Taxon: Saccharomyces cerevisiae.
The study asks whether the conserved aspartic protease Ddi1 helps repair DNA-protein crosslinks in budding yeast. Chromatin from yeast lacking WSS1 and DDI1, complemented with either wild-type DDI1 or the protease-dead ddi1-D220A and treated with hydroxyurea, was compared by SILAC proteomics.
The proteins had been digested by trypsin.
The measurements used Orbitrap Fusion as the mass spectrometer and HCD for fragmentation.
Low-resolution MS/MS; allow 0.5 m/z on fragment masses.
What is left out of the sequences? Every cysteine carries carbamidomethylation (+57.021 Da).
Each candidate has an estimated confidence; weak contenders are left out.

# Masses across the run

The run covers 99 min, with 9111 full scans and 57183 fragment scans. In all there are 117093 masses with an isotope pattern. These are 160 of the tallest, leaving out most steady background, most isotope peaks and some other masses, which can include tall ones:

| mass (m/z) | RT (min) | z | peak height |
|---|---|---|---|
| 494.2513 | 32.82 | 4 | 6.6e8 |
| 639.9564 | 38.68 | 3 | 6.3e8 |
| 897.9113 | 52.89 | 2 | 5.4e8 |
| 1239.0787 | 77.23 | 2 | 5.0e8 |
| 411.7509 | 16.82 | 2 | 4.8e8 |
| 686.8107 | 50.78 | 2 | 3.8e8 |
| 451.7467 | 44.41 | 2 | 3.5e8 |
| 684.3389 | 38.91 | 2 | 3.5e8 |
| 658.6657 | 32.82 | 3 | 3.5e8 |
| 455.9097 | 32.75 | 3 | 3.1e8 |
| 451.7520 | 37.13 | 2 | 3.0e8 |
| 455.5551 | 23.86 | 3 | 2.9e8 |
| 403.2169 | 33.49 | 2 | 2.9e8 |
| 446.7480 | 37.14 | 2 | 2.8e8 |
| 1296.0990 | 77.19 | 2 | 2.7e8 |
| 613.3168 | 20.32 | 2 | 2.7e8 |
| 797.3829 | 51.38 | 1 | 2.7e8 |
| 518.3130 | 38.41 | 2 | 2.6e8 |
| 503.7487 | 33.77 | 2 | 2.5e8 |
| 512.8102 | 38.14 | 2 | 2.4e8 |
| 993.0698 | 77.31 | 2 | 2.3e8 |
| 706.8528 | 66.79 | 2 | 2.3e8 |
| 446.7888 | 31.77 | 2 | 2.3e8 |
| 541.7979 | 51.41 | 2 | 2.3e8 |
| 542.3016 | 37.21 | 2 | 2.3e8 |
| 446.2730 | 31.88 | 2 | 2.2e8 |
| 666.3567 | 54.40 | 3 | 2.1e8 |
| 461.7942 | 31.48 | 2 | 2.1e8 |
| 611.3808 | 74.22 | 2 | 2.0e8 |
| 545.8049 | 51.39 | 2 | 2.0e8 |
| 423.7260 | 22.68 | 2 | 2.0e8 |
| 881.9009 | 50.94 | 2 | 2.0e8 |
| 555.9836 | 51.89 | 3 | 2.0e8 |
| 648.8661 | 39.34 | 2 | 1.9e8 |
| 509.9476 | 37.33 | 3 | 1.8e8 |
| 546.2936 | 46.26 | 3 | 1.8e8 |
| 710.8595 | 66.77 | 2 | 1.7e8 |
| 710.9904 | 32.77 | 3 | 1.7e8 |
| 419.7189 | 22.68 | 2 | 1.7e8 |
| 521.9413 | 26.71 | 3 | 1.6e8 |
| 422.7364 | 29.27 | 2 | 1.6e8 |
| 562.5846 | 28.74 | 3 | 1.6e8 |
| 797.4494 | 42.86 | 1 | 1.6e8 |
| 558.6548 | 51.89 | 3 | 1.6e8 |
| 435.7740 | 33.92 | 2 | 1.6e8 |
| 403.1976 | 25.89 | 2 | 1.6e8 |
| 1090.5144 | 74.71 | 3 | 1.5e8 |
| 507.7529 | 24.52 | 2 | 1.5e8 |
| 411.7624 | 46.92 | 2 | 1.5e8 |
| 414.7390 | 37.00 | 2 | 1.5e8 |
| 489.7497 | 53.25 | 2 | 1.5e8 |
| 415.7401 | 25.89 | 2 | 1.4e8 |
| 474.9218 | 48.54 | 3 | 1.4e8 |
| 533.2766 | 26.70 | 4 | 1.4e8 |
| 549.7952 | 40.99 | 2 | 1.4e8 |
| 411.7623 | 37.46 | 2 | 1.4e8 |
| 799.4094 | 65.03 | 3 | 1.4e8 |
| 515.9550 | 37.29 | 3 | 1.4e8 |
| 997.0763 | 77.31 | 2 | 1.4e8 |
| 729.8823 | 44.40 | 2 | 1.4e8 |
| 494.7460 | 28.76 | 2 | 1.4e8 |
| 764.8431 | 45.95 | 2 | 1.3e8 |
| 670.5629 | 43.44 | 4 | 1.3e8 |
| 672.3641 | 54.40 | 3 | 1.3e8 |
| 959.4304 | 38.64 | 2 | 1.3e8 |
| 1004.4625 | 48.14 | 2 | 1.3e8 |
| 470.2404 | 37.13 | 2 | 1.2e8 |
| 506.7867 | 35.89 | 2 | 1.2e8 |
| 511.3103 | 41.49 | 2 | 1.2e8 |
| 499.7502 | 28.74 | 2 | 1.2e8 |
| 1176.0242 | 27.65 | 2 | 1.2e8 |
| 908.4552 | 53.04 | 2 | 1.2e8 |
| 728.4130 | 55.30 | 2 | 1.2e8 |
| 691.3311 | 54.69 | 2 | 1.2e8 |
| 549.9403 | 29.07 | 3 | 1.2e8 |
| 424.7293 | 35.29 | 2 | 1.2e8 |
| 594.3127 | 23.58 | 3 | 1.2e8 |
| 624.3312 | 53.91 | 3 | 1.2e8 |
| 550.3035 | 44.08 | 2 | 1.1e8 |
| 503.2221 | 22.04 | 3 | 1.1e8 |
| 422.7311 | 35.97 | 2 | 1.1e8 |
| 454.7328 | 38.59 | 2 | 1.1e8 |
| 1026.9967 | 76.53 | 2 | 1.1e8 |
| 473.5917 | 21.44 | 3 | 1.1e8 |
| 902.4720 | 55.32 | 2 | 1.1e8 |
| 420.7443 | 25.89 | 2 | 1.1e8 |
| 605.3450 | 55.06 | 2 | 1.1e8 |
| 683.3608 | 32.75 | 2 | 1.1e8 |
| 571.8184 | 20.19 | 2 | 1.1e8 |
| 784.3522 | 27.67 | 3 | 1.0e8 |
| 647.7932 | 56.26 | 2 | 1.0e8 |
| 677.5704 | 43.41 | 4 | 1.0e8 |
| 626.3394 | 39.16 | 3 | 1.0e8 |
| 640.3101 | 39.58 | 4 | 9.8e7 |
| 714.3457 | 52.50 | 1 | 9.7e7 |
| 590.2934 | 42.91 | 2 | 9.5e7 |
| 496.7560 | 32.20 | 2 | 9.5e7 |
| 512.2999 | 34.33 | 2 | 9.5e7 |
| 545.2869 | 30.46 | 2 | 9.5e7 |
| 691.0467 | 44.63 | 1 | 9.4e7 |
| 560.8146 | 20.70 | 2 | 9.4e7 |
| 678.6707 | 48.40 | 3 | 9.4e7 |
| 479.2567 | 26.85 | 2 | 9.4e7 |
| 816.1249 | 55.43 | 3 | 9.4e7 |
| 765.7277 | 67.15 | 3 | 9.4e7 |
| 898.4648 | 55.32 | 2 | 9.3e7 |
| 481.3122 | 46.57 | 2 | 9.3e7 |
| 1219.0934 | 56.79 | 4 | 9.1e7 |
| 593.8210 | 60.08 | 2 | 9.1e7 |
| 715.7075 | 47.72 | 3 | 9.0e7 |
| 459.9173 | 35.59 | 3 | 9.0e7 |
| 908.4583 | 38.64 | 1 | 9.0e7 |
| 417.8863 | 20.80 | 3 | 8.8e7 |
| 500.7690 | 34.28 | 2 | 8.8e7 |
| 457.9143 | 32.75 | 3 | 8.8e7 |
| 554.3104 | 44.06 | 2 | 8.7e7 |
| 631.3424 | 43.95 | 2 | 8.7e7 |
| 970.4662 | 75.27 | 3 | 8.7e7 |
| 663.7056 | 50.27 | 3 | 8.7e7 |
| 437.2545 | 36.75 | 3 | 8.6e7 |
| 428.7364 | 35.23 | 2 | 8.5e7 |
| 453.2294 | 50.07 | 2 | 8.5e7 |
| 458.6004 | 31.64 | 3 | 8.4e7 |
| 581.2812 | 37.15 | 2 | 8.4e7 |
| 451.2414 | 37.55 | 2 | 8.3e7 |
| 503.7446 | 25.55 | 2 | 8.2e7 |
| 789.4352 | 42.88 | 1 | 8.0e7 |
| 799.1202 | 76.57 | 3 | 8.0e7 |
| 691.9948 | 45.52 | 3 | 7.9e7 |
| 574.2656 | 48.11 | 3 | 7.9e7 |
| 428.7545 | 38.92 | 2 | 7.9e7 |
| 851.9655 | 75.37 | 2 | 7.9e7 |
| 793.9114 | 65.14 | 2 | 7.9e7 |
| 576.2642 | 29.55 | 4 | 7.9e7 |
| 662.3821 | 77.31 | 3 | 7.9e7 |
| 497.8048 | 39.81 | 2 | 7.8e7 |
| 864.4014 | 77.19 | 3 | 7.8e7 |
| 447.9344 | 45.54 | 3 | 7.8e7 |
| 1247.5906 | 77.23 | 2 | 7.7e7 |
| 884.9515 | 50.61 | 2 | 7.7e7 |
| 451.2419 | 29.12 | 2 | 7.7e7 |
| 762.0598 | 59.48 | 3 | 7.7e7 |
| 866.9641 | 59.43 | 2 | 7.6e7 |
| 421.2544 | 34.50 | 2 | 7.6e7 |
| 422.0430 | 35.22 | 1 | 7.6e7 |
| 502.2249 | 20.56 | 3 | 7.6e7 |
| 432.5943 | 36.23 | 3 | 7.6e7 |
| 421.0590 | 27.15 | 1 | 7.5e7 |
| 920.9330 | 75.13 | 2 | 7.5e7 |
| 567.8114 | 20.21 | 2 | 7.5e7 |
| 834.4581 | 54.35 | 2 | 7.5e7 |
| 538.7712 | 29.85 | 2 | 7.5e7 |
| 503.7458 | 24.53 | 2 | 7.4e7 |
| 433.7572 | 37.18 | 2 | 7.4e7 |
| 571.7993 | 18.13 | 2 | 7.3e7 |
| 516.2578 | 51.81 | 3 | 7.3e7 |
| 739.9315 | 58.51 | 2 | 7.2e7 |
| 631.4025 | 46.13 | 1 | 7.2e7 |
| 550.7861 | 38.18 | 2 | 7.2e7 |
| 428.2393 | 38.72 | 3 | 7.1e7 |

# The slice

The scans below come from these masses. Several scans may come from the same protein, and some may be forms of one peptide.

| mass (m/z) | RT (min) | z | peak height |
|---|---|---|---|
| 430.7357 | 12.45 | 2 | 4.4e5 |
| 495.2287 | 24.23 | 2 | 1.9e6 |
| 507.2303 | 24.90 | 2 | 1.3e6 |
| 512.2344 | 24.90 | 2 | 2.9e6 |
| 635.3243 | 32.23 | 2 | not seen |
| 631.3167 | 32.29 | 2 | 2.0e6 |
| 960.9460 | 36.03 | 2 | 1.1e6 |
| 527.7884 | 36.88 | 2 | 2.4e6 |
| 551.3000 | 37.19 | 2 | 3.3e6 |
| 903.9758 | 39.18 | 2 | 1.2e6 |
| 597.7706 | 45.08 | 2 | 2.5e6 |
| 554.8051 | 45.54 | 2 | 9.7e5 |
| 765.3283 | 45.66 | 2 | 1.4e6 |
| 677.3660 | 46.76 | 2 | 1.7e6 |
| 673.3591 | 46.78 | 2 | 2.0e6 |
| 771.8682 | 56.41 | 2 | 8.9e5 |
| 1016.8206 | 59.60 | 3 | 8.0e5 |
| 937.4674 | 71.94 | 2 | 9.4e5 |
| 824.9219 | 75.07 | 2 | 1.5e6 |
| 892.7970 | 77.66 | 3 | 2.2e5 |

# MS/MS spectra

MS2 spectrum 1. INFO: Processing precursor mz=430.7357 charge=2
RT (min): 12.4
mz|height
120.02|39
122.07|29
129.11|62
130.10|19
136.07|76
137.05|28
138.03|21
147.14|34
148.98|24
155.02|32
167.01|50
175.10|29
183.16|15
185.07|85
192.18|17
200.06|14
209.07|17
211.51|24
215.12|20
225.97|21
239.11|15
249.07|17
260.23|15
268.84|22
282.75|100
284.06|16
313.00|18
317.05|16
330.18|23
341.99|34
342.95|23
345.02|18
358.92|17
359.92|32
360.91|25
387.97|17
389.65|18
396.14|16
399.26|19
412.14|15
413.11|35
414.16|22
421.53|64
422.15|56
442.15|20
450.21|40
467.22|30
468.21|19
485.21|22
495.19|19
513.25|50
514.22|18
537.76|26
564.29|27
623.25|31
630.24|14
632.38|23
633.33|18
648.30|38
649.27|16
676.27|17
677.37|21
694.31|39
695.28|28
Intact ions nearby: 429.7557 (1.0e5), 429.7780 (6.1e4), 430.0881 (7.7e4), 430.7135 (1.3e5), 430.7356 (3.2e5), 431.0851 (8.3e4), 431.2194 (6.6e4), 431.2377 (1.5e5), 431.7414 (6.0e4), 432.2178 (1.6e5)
Candidate: R[Label:13C(6)15N(4)]AGFAYR[Label:13C(6)15N(4)]
Match confidence: 0.99
From: Myosin-3 (MYO3, P36006) (or a close relative)
Explained peaks:
m/z 120.02: imm F
m/z 136.07: imm Y
m/z 167.01: y1-H2O
m/z 185.07: y1
m/z 421.53: prec-H2O(2+)
m/z 442.15: b4
m/z 495.19: b5-H2O
m/z 513.25: b5
m/z 514.22: b5 13C
m/z 623.25: y5
m/z 676.27: b6
m/z 694.31: y6

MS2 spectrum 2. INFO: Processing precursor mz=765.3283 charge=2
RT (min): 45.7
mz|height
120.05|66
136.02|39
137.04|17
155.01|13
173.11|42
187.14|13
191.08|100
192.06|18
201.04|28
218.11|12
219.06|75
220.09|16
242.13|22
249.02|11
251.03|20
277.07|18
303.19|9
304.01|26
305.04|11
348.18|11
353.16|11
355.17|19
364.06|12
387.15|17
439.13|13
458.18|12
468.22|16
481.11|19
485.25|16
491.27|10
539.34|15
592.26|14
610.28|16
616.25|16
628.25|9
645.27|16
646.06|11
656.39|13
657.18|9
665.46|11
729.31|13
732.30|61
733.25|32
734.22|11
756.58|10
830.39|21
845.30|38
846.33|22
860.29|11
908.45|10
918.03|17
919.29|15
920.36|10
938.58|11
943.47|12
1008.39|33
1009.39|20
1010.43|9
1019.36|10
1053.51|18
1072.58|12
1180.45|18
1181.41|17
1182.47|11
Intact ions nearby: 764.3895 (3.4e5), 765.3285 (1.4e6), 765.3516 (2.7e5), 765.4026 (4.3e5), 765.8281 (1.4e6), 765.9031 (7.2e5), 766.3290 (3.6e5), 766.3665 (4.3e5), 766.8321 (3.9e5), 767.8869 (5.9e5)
Candidate: AFMGDYLSCNESK[Label:13C(6)15N(2)]
Match confidence: 0.99
From: Myosin-3 (MYO3, P36006) (or a close relative)
Explained peaks:
m/z 120.05: imm F
m/z 136.02: imm Y
m/z 155.01: y1
m/z 191.08: a2
m/z 201.04: b2-H2O
m/z 219.06: b2
m/z 242.13: y2
m/z 353.16: y3-H2O
m/z 468.22: y4-NH3
m/z 485.25: y4
m/z 628.25: y5-NH3
m/z 645.27: y5
m/z 656.39: y11(2+)
m/z 732.30: y6
m/z 733.25: y6 13C
m/z 756.58: prec-H2O(2+)
m/z 845.30: y7
m/z 846.33: y7 13C
m/z 1008.39: y8
m/z 1009.39: y8 13C
m/z 1180.45: y10

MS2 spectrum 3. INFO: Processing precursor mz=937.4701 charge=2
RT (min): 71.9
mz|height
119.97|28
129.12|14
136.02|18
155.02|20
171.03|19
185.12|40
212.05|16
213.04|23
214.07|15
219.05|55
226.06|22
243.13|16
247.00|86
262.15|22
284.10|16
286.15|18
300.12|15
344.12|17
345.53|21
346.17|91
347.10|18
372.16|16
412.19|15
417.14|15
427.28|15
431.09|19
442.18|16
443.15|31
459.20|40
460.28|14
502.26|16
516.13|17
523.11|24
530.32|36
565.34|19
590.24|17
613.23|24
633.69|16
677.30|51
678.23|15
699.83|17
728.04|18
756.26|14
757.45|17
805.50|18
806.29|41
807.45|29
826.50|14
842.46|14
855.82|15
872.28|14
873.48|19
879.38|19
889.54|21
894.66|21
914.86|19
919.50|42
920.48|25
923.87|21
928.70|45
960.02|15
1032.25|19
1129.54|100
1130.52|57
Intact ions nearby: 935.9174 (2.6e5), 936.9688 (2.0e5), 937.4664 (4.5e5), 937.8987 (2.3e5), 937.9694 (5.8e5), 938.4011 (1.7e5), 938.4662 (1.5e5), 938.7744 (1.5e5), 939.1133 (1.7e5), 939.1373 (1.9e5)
Candidate: DMVLATNPLLESFGCAK[Label:13C(6)15N(2)]
Match confidence: 0.99
From: Myosin-3 (MYO3, P36006) (or a close relative)
Explained peaks:
m/z 119.97: imm F
m/z 155.02: y1
m/z 219.05: a2
m/z 226.06: y2
m/z 247.00: b2
m/z 346.17: b3
m/z 443.15: y4
m/z 459.20: b4
m/z 460.28: b4 13C
m/z 502.26: a5
m/z 530.32: b5
m/z 565.34: y10(2+)
m/z 590.24: y5
m/z 613.23: b6-H2O
m/z 677.30: y6
m/z 678.23: y6 13C
m/z 806.29: y7
m/z 842.46: b8
m/z 919.50: y8
m/z 920.48: y8 13C
m/z 928.70: prec-H2O(2+)
m/z 1129.54: y10
m/z 1130.52: y10 13C

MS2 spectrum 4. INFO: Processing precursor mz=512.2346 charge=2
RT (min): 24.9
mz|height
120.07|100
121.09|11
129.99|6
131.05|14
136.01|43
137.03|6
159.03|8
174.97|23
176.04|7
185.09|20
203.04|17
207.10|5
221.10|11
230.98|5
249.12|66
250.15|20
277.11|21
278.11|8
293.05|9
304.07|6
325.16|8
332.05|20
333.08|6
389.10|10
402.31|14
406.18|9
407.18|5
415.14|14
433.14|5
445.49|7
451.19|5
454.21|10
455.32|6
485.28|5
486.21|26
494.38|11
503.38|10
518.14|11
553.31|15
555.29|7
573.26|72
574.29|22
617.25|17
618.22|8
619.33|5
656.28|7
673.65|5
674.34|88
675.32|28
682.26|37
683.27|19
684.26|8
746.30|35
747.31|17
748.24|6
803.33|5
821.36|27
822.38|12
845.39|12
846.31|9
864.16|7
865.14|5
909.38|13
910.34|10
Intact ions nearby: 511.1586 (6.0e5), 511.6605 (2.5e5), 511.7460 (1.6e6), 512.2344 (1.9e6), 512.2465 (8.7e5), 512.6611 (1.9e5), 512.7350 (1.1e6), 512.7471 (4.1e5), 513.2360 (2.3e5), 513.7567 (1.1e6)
Candidate: DSFTSATER[Label:13C(6)15N(4)]
Match confidence: 0.99
From: Proteasome subunit beta type-6 (PRE7, P23724)
Explained peaks:
m/z 120.07: imm F
m/z 174.97: a2
m/z 185.09: y1
m/z 203.04: b2
m/z 332.05: b3-H2O
m/z 415.14: y3
m/z 433.14: b4-H2O
m/z 451.19: b4
m/z 486.21: y4
m/z 503.38: prec-H2O(2+)
m/z 555.29: y5-H2O
m/z 573.26: y5
m/z 574.29: y5 13C
m/z 656.28: y6-H2O
m/z 674.34: y6
m/z 675.32: y6 13C
m/z 803.33: y7-H2O
m/z 821.36: y7
m/z 822.38: y7 13C

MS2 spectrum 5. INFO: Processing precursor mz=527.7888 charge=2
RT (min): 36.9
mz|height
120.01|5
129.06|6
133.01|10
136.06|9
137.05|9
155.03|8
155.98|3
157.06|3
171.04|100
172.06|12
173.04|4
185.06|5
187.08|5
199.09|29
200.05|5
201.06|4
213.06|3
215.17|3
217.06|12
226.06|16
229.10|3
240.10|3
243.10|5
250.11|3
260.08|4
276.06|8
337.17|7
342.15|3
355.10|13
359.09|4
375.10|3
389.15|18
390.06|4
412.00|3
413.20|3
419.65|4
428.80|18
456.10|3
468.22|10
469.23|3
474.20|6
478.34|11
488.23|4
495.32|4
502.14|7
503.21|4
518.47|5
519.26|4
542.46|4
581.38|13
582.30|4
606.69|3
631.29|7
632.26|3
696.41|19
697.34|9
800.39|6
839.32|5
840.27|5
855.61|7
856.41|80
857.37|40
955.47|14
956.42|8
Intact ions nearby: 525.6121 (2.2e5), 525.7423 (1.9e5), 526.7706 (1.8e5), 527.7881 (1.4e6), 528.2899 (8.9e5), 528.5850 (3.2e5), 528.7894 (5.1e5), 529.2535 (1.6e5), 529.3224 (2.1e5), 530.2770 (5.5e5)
Candidate: VVCDLIEAK[Label:13C(6)15N(2)]
Match confidence: 0.99
From: Myosin-3 (MYO3, P36006)
Explained peaks:
m/z 137.05: y1-H2O
m/z 155.03: y1
m/z 171.04: a2
m/z 199.09: b2
m/z 226.06: y2
m/z 337.17: y3-H2O
m/z 355.10: y3
m/z 359.09: b3
m/z 428.80: y7(2+)
m/z 456.10: b4-H2O
m/z 468.22: y4
m/z 469.23: y4 13C
m/z 474.20: b4
m/z 478.34: y8(2+)
m/z 581.38: y5
m/z 582.30: y5 13C
m/z 696.41: y6
m/z 697.34: y6 13C
m/z 839.32: y7-NH3
m/z 856.41: y7
m/z 857.37: y7 13C
m/z 955.47: y8
m/z 956.42: y8 13C

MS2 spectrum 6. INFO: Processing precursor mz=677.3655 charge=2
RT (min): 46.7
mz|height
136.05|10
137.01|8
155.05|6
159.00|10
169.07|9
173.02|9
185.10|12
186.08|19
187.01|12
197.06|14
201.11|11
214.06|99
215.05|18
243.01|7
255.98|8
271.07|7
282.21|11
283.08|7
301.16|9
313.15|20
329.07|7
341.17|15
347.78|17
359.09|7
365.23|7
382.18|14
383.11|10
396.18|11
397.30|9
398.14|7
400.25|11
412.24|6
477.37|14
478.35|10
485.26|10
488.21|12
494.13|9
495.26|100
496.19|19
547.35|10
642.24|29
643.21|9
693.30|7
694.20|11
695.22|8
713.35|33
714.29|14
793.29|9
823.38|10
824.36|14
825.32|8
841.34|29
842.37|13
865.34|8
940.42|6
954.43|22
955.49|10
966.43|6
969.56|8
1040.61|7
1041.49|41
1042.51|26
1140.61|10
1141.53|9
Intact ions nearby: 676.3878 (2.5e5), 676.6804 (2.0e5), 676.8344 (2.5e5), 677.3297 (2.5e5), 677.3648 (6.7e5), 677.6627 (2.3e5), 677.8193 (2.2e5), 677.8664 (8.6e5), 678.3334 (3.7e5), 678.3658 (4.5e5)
Candidate: VNVSLQAFPGADK[Label:13C(6)15N(2)]
Match confidence: 0.99
From: Myosin-3 (MYO3, P36006)
Explained peaks:
m/z 155.05: y1
m/z 186.08: a2
m/z 197.06: b2-NH3
m/z 214.06: b2
m/z 313.15: b3
m/z 341.17: y3
m/z 382.18: b4-H2O
m/z 398.14: y4
m/z 400.25: b4
m/z 412.24: y8-H2O(2+)
m/z 485.26: a5
m/z 495.26: y5
m/z 642.24: y6
m/z 643.21: y6 13C
m/z 713.35: y7
m/z 714.29: y7 13C
m/z 823.38: y8-H2O
m/z 824.36: y8-NH3
m/z 825.32: y8-NH3 13C
m/z 841.34: y8
m/z 954.43: y9
m/z 955.49: y9 13C
m/z 1041.49: y10
m/z 1042.51: y10 13C
m/z 1140.61: y11
m/z 1141.53: y11 13C

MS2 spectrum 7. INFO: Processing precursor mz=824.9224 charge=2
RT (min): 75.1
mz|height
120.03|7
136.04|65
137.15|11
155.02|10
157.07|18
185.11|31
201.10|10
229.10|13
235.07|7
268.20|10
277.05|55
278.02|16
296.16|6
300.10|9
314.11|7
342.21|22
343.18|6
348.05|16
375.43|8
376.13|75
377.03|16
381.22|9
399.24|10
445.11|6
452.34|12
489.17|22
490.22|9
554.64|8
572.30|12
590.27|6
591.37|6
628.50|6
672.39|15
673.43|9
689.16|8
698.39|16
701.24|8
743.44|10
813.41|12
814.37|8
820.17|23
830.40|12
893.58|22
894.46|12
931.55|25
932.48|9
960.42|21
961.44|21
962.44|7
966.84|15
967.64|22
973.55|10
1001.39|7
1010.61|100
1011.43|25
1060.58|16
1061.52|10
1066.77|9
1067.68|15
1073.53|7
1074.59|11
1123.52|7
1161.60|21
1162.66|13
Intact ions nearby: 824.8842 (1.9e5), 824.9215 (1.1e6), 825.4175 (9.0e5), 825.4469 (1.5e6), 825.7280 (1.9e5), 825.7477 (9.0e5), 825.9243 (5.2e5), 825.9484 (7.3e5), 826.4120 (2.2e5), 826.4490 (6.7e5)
Candidate: AIYNNLFDWIVDR[Label:13C(6)15N(4)]
Match confidence: 0.99
From: Myosin-3 (MYO3, P36006)
Explained peaks:
m/z 120.03: imm F
m/z 136.04: imm Y
m/z 157.07: a2
m/z 185.11: y1 or b2
m/z 300.10: y2
m/z 348.05: b3
m/z 381.22: y3-H2O
m/z 399.24: y3
m/z 445.11: b4-NH3
m/z 672.39: b6-NH3
m/z 698.39: y5
m/z 813.41: y6
m/z 814.37: y6 13C
m/z 960.42: y7
m/z 1073.53: y8

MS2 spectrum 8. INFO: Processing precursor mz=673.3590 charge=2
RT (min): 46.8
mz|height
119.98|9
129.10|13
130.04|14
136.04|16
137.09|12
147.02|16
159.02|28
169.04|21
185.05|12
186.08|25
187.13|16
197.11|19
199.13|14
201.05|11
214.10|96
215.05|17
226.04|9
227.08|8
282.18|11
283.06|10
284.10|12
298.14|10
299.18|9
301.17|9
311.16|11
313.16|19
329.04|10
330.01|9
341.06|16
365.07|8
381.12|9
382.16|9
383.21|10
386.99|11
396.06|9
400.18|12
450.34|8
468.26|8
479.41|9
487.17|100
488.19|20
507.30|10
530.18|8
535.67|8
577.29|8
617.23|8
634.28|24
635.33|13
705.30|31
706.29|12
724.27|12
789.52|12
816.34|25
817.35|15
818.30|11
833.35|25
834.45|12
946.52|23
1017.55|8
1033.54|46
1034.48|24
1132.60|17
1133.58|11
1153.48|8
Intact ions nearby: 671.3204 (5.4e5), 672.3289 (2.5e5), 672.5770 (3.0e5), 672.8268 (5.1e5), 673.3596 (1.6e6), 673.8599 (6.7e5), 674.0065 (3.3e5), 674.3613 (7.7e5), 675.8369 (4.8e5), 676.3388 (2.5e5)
Compared with scan 6, the neutral mass is about 8.01 Da lighter. The peaks in common include that scan's b2, b3 and b4. Moved by the same mass: that scan's y1 to 147.02, y5 to 487.17, y6 to 634.28, y7 to 705.30, y8 to 833.35.
Candidate: VNVSLQAFPGADK
Match confidence: 0.99
From: Myosin-3 (MYO3, P36006)
Explained peaks:
m/z 119.98: imm F
m/z 129.10: y1-H2O
m/z 130.04: y1-NH3
m/z 147.02: y1
m/z 186.08: a2
m/z 197.11: b2-NH3
m/z 214.10: b2
m/z 313.16: b3
m/z 383.21: b4-NH3
m/z 400.18: b4
m/z 487.17: y5
m/z 488.19: y5 13C
m/z 617.23: y6-NH3
m/z 634.28: y6
m/z 705.30: y7
m/z 706.29: y7 13C
m/z 816.34: y8-NH3
m/z 817.35: y8-NH3 13C
m/z 833.35: y8
m/z 834.45: y8 13C
m/z 946.52: y9
m/z 1033.54: y10
m/z 1034.48: y10 13C
m/z 1132.60: y11
m/z 1133.58: y11 13C

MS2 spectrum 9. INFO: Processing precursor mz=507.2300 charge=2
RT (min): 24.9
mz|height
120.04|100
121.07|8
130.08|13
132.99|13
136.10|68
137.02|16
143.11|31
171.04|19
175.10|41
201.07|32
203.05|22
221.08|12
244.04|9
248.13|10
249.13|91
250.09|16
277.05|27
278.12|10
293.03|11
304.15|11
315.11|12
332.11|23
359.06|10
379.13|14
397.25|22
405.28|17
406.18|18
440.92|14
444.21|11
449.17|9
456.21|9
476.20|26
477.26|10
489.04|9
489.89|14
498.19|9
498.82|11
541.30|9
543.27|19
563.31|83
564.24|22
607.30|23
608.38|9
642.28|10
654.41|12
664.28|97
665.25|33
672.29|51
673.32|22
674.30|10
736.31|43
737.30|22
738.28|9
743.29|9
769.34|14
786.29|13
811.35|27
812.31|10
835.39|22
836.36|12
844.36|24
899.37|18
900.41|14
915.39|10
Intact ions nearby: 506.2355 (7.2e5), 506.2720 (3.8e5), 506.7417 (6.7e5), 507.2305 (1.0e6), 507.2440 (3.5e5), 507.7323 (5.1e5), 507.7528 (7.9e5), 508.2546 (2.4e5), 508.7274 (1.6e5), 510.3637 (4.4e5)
Relative to scan 4, the neutral mass is about 10.01 Da lighter. Shared peaks include that scan's b2. Moved by the same mass: that scan's y1 to 175.10, y3 to 405.28, y4 to 476.20, y5 to 563.31, y6 to 664.28.
Candidate: DSFTSATER
Match confidence: 0.99
From: Proteasome subunit beta type-6 (PRE7, P23724)
Explained peaks:
m/z 120.04: imm F
m/z 175.10: y1
m/z 203.05: b2
m/z 304.15: y2
m/z 332.11: b3-H2O
m/z 405.28: y3
m/z 406.18: y7(2+)
m/z 476.20: y4
m/z 477.26: y4 13C
m/z 498.19: prec-H2O(2+)
m/z 563.31: y5
m/z 564.24: y5 13C
m/z 664.28: y6
m/z 665.25: y6 13C
m/z 811.35: y7
m/z 812.31: y7 13C

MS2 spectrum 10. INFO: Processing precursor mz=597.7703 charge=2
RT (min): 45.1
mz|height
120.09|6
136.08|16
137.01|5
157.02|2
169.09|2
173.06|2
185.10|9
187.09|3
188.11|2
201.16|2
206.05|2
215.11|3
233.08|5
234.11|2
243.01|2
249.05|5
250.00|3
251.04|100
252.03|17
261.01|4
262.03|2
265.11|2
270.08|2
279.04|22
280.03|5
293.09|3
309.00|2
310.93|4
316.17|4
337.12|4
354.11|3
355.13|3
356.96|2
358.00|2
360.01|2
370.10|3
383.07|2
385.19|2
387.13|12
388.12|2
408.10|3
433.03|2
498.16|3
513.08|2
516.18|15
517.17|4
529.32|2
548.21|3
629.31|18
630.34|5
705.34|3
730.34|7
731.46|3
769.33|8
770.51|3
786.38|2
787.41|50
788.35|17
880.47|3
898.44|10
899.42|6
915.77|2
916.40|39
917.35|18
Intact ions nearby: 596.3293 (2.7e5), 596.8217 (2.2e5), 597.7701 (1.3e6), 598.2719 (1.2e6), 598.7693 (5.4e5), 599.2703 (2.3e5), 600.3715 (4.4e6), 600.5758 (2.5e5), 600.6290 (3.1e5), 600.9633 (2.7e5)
Candidate: DYEGTLEAMR[Label:13C(6)15N(4)]
Match confidence: 0.99
From: Myosin-3 (MYO3, P36006)
Explained peaks:
m/z 136.08: imm Y
m/z 185.10: y1
m/z 251.04: a2
m/z 261.01: b2-H2O
m/z 279.04: b2
m/z 316.17: y2
m/z 370.10: y3-NH3
m/z 387.13: y3
m/z 388.12: y3 13C
m/z 408.10: b3
m/z 498.16: y4-H2O
m/z 516.18: y4
m/z 517.17: y4 13C
m/z 548.21: b5-H2O
m/z 629.31: y5
m/z 630.34: y5 13C
m/z 730.34: y6
m/z 731.46: y6 13C
m/z 769.33: y7-H2O
m/z 770.51: y7-H2O 13C
m/z 787.41: y7
m/z 788.35: y7 13C
m/z 898.44: y8-H2O
m/z 916.40: y8
m/z 917.35: y8 13C

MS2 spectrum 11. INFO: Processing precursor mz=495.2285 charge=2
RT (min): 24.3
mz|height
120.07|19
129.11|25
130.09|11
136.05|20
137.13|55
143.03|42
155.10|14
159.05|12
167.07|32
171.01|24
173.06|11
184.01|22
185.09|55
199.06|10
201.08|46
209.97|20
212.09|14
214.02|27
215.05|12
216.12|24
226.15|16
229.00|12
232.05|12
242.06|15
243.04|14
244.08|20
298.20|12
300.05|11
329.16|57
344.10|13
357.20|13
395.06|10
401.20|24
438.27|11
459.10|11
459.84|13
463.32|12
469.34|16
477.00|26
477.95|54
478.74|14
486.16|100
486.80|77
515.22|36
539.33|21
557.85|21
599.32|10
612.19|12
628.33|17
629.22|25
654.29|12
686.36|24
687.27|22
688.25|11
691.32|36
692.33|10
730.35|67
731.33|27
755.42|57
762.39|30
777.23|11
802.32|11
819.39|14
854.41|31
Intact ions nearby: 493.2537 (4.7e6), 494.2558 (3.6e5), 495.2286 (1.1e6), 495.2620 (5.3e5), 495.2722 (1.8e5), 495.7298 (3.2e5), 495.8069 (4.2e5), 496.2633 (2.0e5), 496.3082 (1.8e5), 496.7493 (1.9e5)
Candidate: QMTNWGSR[Label:13C(6)15N(4)]
Match confidence: 0.99
From: Citrate/oxoglutarate carrier protein (YHM2, Q04013)
Explained peaks:
m/z 159.05: imm W
m/z 167.07: y1-H2O
m/z 185.09: y1
m/z 232.05: a2
m/z 242.06: b2-H2O
m/z 329.16: y3
m/z 344.10: b3-NH3
m/z 486.16: prec-H2O(2+)
m/z 515.22: y4
m/z 629.22: y5
m/z 730.35: y6
m/z 731.33: y6 13C

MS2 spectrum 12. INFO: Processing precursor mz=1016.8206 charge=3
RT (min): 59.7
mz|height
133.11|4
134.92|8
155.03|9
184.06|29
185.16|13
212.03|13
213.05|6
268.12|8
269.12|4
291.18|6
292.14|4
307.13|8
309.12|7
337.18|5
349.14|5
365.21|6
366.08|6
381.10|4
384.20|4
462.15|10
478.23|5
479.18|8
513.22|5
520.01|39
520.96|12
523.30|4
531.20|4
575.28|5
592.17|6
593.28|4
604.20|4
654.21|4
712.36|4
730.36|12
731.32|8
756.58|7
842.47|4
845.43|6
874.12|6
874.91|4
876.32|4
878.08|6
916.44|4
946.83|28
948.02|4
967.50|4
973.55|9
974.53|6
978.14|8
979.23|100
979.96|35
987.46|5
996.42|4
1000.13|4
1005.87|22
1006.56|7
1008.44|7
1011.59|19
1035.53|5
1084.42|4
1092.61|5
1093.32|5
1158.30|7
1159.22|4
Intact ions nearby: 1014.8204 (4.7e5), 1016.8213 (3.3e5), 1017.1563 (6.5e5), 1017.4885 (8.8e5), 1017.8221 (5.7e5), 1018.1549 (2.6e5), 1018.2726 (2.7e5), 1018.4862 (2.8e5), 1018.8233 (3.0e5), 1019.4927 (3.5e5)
Candidate: NPPGILAAMNDSIATAHADSNAADQAFAQR[Label:13C(6)15N(4)]
Match confidence: 0.99
From: Myosin-3 (MYO3, P36006)
Explained peaks:
m/z 155.03: b3(2+)
m/z 184.06: a2
m/z 212.03: b2
m/z 291.18: b3-H2O
m/z 309.12: b3
m/z 349.14: b4-NH3
m/z 384.20: y3
m/z 462.15: b5-NH3
m/z 479.18: b5
m/z 513.22: y4-H2O
m/z 531.20: y4
m/z 575.28: b6-NH3
m/z 592.17: b6
m/z 712.36: y6-H2O
m/z 730.36: y6
m/z 842.47: y16(2+)
m/z 845.43: y7
m/z 878.08: y17(2+)
m/z 916.44: y8
m/z 946.83: y28(3+)
m/z 978.14: y19(2+)
m/z 979.23: b10 or y29(3+)
m/z 987.46: y9
m/z 1035.53: y20(2+)
m/z 1092.61: y21(2+)

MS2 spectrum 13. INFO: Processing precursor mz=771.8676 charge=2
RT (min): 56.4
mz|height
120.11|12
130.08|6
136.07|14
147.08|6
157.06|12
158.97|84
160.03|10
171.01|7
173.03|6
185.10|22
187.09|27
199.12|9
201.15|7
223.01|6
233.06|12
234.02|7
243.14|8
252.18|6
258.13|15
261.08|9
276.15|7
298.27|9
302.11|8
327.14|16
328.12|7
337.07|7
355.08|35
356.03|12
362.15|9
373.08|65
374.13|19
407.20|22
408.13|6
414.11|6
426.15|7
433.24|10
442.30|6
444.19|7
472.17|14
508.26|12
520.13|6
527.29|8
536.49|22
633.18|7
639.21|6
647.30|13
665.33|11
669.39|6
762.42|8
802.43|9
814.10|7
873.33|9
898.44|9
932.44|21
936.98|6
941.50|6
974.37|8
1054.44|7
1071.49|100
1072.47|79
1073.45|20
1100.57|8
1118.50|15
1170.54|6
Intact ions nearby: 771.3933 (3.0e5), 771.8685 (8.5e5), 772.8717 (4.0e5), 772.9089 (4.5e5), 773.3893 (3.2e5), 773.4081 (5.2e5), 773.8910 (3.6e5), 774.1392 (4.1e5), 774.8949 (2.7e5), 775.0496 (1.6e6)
Candidate: EGWVPTAYMTPYK
Match confidence: 0.99
From: Myosin-3 (MYO3, P36006)
Explained peaks:
m/z 130.08: y1-NH3
m/z 136.07: imm Y
m/z 147.08: y1
m/z 187.09: b2
m/z 355.08: b3-H2O
m/z 373.08: b3
m/z 374.13: b3 13C
m/z 407.20: y3
m/z 408.13: y3 13C
m/z 444.19: a4
m/z 472.17: b4
m/z 508.26: y4
m/z 527.29: y9-H2O(2+)
m/z 536.49: y9(2+)
m/z 639.21: y5
m/z 802.43: y6
m/z 873.33: y7
m/z 974.37: y8
m/z 1054.44: y9-NH3
m/z 1071.49: y9
m/z 1072.47: y9 13C
m/z 1118.50: b10-H2O
m/z 1170.54: y10

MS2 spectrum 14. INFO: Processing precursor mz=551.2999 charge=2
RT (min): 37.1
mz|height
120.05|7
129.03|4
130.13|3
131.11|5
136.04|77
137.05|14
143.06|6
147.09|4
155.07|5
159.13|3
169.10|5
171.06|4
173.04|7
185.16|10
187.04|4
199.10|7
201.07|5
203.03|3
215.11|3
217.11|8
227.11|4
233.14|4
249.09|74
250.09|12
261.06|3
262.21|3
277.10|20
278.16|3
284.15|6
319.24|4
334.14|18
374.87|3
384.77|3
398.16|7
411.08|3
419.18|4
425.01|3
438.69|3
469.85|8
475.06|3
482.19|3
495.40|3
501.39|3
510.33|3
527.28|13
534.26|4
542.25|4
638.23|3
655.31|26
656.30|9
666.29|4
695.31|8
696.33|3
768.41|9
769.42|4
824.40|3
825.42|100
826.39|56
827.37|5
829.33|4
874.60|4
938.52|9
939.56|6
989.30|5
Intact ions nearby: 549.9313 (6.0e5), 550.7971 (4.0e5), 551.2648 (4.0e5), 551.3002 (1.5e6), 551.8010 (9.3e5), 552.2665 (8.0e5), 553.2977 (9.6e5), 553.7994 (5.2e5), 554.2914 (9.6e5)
Candidate: YLGLQENVR[Label:13C(6)15N(4)]
Match confidence: 0.99
From: Myosin-3 (MYO3, P36006) (or a close relative)
Explained peaks:
m/z 185.16: y1
m/z 249.09: a2
m/z 277.10: b2
m/z 284.15: y2
m/z 334.14: b3
m/z 398.16: y3
m/z 527.28: y4
m/z 655.31: y5
m/z 656.30: y5 13C
m/z 768.41: y6
m/z 769.42: y6 13C
m/z 825.42: y7
m/z 826.39: y7 13C
m/z 938.52: y8
m/z 939.56: y8 13C

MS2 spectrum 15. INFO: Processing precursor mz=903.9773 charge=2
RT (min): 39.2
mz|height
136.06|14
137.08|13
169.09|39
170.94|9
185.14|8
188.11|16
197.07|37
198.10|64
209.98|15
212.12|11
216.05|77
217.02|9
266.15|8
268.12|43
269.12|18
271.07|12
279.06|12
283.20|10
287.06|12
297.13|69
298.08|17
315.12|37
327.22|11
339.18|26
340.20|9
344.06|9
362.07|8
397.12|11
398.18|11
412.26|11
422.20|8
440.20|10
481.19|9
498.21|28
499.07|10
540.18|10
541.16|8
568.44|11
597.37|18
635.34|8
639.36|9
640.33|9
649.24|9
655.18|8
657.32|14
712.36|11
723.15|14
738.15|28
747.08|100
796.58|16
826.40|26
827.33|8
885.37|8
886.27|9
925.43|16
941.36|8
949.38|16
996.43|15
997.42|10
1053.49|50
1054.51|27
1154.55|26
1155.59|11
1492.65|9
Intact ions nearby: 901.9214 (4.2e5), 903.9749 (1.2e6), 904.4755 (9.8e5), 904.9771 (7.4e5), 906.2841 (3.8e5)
Candidate: NTVPVAATGAVNDVTNQK[Label:13C(6)15N(2)]
Match confidence: 0.99
From: Myosin-3 (MYO3, P36006)
Explained peaks:
m/z 188.11: a2
m/z 198.10: b2-H2O
m/z 216.05: b2
m/z 266.15: y2-NH3
m/z 283.20: y2
m/z 287.06: a3
m/z 297.13: b3-H2O
m/z 315.12: b3
m/z 397.12: y3
m/z 412.26: b4
m/z 481.19: y4-NH3
m/z 498.21: y4
m/z 499.07: y4 13C
m/z 597.37: y5
m/z 635.34: b7-H2O
m/z 712.36: y6
m/z 747.08: y15(2+)
m/z 796.58: y16(2+)
m/z 826.40: y7
m/z 827.33: y7 13C
m/z 925.43: y8
m/z 996.43: y9
m/z 997.42: y9 13C
m/z 1053.49: y10
m/z 1054.51: y10 13C
m/z 1154.55: y11
m/z 1155.59: y11 13C
m/z 1492.65: y15

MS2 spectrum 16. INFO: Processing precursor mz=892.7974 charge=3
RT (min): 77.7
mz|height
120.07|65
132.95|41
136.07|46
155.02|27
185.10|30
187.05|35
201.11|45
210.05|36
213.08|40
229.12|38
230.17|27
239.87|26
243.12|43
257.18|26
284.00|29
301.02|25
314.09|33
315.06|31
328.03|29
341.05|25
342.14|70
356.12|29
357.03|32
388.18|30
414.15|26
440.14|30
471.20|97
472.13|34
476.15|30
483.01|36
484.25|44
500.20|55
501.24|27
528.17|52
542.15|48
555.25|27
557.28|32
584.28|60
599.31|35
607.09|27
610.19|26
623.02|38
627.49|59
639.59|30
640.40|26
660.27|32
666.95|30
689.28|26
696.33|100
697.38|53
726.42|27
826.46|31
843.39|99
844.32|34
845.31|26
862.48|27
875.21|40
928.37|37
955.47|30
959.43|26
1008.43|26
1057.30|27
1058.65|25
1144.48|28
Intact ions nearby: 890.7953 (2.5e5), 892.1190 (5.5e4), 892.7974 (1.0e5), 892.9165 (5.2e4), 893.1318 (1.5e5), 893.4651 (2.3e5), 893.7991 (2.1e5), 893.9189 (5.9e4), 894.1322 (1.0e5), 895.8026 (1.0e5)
Candidate: DLIELIGTTTNTFLSTIFPDDVDK[Label:13C(6)15N(2)]
Match confidence: 0.99
From: Myosin-3 (MYO3, P36006)
Explained peaks:
m/z 120.07: imm F
m/z 155.02: y1
m/z 185.10: y3(2+)
m/z 201.11: a2
m/z 229.12: b2
m/z 342.14: b3
m/z 471.20: b4
m/z 472.13: b4 13C
m/z 484.25: y4
m/z 584.28: b5
m/z 599.31: y5
m/z 696.33: y6
m/z 726.42: a7
m/z 843.39: y7
m/z 844.32: y7 13C
m/z 1144.48: y10

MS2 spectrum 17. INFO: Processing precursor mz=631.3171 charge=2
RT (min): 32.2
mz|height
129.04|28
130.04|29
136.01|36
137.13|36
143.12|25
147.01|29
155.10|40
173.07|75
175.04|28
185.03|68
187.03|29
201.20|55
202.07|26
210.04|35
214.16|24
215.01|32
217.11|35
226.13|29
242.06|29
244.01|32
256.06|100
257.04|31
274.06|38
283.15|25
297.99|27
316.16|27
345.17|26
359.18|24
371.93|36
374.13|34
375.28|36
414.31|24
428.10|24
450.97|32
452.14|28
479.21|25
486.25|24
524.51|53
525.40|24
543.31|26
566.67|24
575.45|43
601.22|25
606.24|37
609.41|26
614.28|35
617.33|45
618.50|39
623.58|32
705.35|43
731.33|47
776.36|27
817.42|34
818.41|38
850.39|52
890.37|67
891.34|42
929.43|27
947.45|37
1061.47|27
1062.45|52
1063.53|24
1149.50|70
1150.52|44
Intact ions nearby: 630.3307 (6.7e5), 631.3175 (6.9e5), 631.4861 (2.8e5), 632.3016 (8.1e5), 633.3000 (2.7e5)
Candidate: ISDESINENLK
Match confidence: 0.90
From: Myosin-3 (MYO3, P36006)
Explained peaks:
m/z 129.04: y1-H2O
m/z 130.04: y1-NH3
m/z 147.01: y1
m/z 173.07: a2
m/z 201.20: b2
m/z 242.06: y2-H2O
m/z 297.99: b3-H2O
m/z 316.16: b3
m/z 374.13: y3
m/z 486.25: y4-NH3
m/z 617.33: y5
m/z 817.42: y7
m/z 929.43: y8-NH3
m/z 1061.47: y9

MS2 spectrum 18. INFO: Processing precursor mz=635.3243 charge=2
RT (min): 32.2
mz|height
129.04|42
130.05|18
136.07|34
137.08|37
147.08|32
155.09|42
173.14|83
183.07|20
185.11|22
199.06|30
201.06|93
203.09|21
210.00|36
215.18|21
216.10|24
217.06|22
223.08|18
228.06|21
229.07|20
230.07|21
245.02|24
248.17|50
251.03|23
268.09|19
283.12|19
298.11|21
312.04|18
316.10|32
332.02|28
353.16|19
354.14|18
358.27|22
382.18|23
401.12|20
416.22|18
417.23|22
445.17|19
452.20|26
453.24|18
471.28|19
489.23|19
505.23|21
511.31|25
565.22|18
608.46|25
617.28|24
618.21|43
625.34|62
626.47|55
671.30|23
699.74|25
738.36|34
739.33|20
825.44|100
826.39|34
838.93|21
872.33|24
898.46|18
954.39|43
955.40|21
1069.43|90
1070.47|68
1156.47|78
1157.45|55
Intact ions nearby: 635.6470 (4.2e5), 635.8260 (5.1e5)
Against scan 17, this peptide measures about 8.01 Da heavier. Shared peaks include that scan's b2 and b3. Shifted by that mass: that scan's y1 to 155.09, y3 to 382.18, y5 to 625.34, y7 to 825.44, y9 to 1069.43.
Candidate: ISDESINENLK[Label:13C(6)15N(2)]
Match confidence: 0.99
From: Myosin-3 (MYO3, P36006)
Explained peaks:
m/z 137.08: y1-H2O
m/z 155.09: y1
m/z 173.14: a2
m/z 183.07: b2-H2O
m/z 201.06: b2
m/z 268.09: y2
m/z 298.11: b3-H2O
m/z 316.10: b3
m/z 382.18: y3
m/z 417.23: a4
m/z 445.17: b4
m/z 511.31: y4
m/z 617.28: a6
m/z 625.34: y5
m/z 738.36: y6
m/z 739.33: y6 13C
m/z 825.44: y7
m/z 826.39: y7 13C
m/z 954.39: y8
m/z 955.40: y8 13C
m/z 1069.43: y9
m/z 1070.47: y9 13C
m/z 1156.47: y10
m/z 1157.45: y10 13C

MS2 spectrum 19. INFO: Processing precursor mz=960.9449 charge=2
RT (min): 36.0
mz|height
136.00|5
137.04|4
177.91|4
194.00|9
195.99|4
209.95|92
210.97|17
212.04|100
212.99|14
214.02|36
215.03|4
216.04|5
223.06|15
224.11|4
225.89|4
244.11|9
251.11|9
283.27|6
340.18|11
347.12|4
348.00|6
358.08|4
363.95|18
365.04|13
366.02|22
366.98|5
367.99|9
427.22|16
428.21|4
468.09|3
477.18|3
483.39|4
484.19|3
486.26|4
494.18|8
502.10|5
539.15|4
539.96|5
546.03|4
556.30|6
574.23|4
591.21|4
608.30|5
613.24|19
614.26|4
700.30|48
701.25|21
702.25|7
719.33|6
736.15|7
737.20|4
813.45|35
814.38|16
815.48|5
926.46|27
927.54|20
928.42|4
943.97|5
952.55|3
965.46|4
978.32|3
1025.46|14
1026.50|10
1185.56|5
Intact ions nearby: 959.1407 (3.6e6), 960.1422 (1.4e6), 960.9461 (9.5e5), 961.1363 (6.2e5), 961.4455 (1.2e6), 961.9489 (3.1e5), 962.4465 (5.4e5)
Candidate: SYNENQCVIISGESGAGK[Label:13C(6)15N(2)]
Match confidence: 0.99
From: Myosin-3 (MYO3, P36006) (or a close relative)
Explained peaks:
m/z 136.00: imm Y
m/z 212.04: y2
m/z 223.06: a2
m/z 251.11: b2
m/z 283.27: y3
m/z 340.18: y4
m/z 347.12: b3-H2O
m/z 348.00: b3-NH3
m/z 427.22: y5
m/z 428.21: y5 13C
m/z 477.18: b4-NH3
m/z 494.18: b4
m/z 539.15: y6-NH3
m/z 556.30: y6
m/z 591.21: b5-NH3
m/z 608.30: b5
m/z 613.24: y7
m/z 614.26: y7 13C
m/z 700.30: y8
m/z 701.25: y8 13C
m/z 719.33: b6-NH3
m/z 736.15: b6
m/z 737.20: b6 13C
m/z 813.45: y9
m/z 814.38: y9 13C
m/z 926.46: y10
m/z 927.54: y10 13C
m/z 978.32: b8-NH3
m/z 1025.46: y11
m/z 1026.50: y11 13C
m/z 1185.56: y12

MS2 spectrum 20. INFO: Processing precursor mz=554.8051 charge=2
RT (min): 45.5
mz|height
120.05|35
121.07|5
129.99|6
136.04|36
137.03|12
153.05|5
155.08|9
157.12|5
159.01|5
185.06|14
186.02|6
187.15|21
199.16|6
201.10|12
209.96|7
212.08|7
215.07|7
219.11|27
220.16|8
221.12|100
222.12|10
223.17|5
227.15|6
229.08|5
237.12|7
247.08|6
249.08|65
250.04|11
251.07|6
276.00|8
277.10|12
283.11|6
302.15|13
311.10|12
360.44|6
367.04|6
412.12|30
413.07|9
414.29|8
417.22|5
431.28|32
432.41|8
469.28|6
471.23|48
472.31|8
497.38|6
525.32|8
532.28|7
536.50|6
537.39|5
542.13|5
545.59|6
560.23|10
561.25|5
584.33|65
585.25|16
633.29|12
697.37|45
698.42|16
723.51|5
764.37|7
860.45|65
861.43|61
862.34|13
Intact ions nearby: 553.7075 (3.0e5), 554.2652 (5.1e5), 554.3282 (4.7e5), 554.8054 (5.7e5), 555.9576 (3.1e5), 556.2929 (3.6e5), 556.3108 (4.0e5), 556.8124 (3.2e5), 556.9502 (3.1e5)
Candidate: TFYIIGQTR[Label:13C(6)15N(4)]
Match confidence: 0.99
From: Myosin-3 (MYO3, P36006)
Explained peaks:
m/z 120.05: imm F
m/z 136.04: imm Y
m/z 185.06: y1
m/z 221.12: a2
m/z 249.08: b2
m/z 412.12: b3
m/z 413.07: b3 13C
m/z 471.23: y4
m/z 472.31: y4 13C
m/z 525.32: b4
m/z 584.33: y5
m/z 585.25: y5 13C
m/z 697.37: y6
m/z 698.42: y6 13C
m/z 860.45: y7

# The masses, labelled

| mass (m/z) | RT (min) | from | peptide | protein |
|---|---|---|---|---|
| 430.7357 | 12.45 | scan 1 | R[Label:13C(6)15N(4)]AGFAYR[Label:13C(6)15N(4)] | MYO3 (or a close relative) |
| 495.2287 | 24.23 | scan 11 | QMTNWGSR[Label:13C(6)15N(4)] | YHM2 |
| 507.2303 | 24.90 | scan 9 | DSFTSATER | PRE7 |
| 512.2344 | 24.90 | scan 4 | DSFTSATER[Label:13C(6)15N(4)] | PRE7 |
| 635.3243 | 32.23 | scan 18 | ISDESINENLK[Label:13C(6)15N(2)] | MYO3 |
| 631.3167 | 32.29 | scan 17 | ISDESINENLK | MYO3 |
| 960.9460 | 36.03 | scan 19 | SYNENQCVIISGESGAGK[Label:13C(6)15N(2)] | MYO3 (or a close relative) |
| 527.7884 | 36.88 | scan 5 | VVCDLIEAK[Label:13C(6)15N(2)] | MYO3 |
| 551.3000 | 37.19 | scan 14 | YLGLQENVR[Label:13C(6)15N(4)] | MYO3 (or a close relative) |
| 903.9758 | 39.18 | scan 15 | NTVPVAATGAVNDVTNQK[Label:13C(6)15N(2)] | MYO3 |
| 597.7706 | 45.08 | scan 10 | DYEGTLEAMR[Label:13C(6)15N(4)] | MYO3 |
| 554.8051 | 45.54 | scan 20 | TFYIIGQTR[Label:13C(6)15N(4)] | MYO3 |
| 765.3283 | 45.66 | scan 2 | AFMGDYLSCNESK[Label:13C(6)15N(2)] | MYO3 (or a close relative) |
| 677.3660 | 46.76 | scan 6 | VNVSLQAFPGADK[Label:13C(6)15N(2)] | MYO3 |
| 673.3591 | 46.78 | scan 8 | VNVSLQAFPGADK | MYO3 |
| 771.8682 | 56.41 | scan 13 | EGWVPTAYMTPYK | MYO3 |
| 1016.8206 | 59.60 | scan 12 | NPPGILAAMNDSIATAHADSNAADQAFAQR[Label:13C(6)15N(4)] | MYO3 |
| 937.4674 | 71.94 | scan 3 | DMVLATNPLLESFGCAK[Label:13C(6)15N(2)] | MYO3 (or a close relative) |
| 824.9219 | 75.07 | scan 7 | AIYNNLFDWIVDR[Label:13C(6)15N(4)] | MYO3 |
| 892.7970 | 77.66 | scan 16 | DLIELIGTTTNTFLSTIFPDDVDK[Label:13C(6)15N(2)] | MYO3 |

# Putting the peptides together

- Scans 1, 2, 3, 5, 6, 7, 8, 10, 12, 13, 14, 15, 16, 17, 18, 19 and 20: 15 peptides of Myosin-3 (MYO3, P36006). These scans cover residues 47-57, 118-135, 162-178, 272-281, 378-403, 466-504, 548-571, 628-636, 639-645, 783-795, 841-849, 1169-1181 and 1185-1202 of its 1272 residues. 5 of the peptides could also come from a close relative.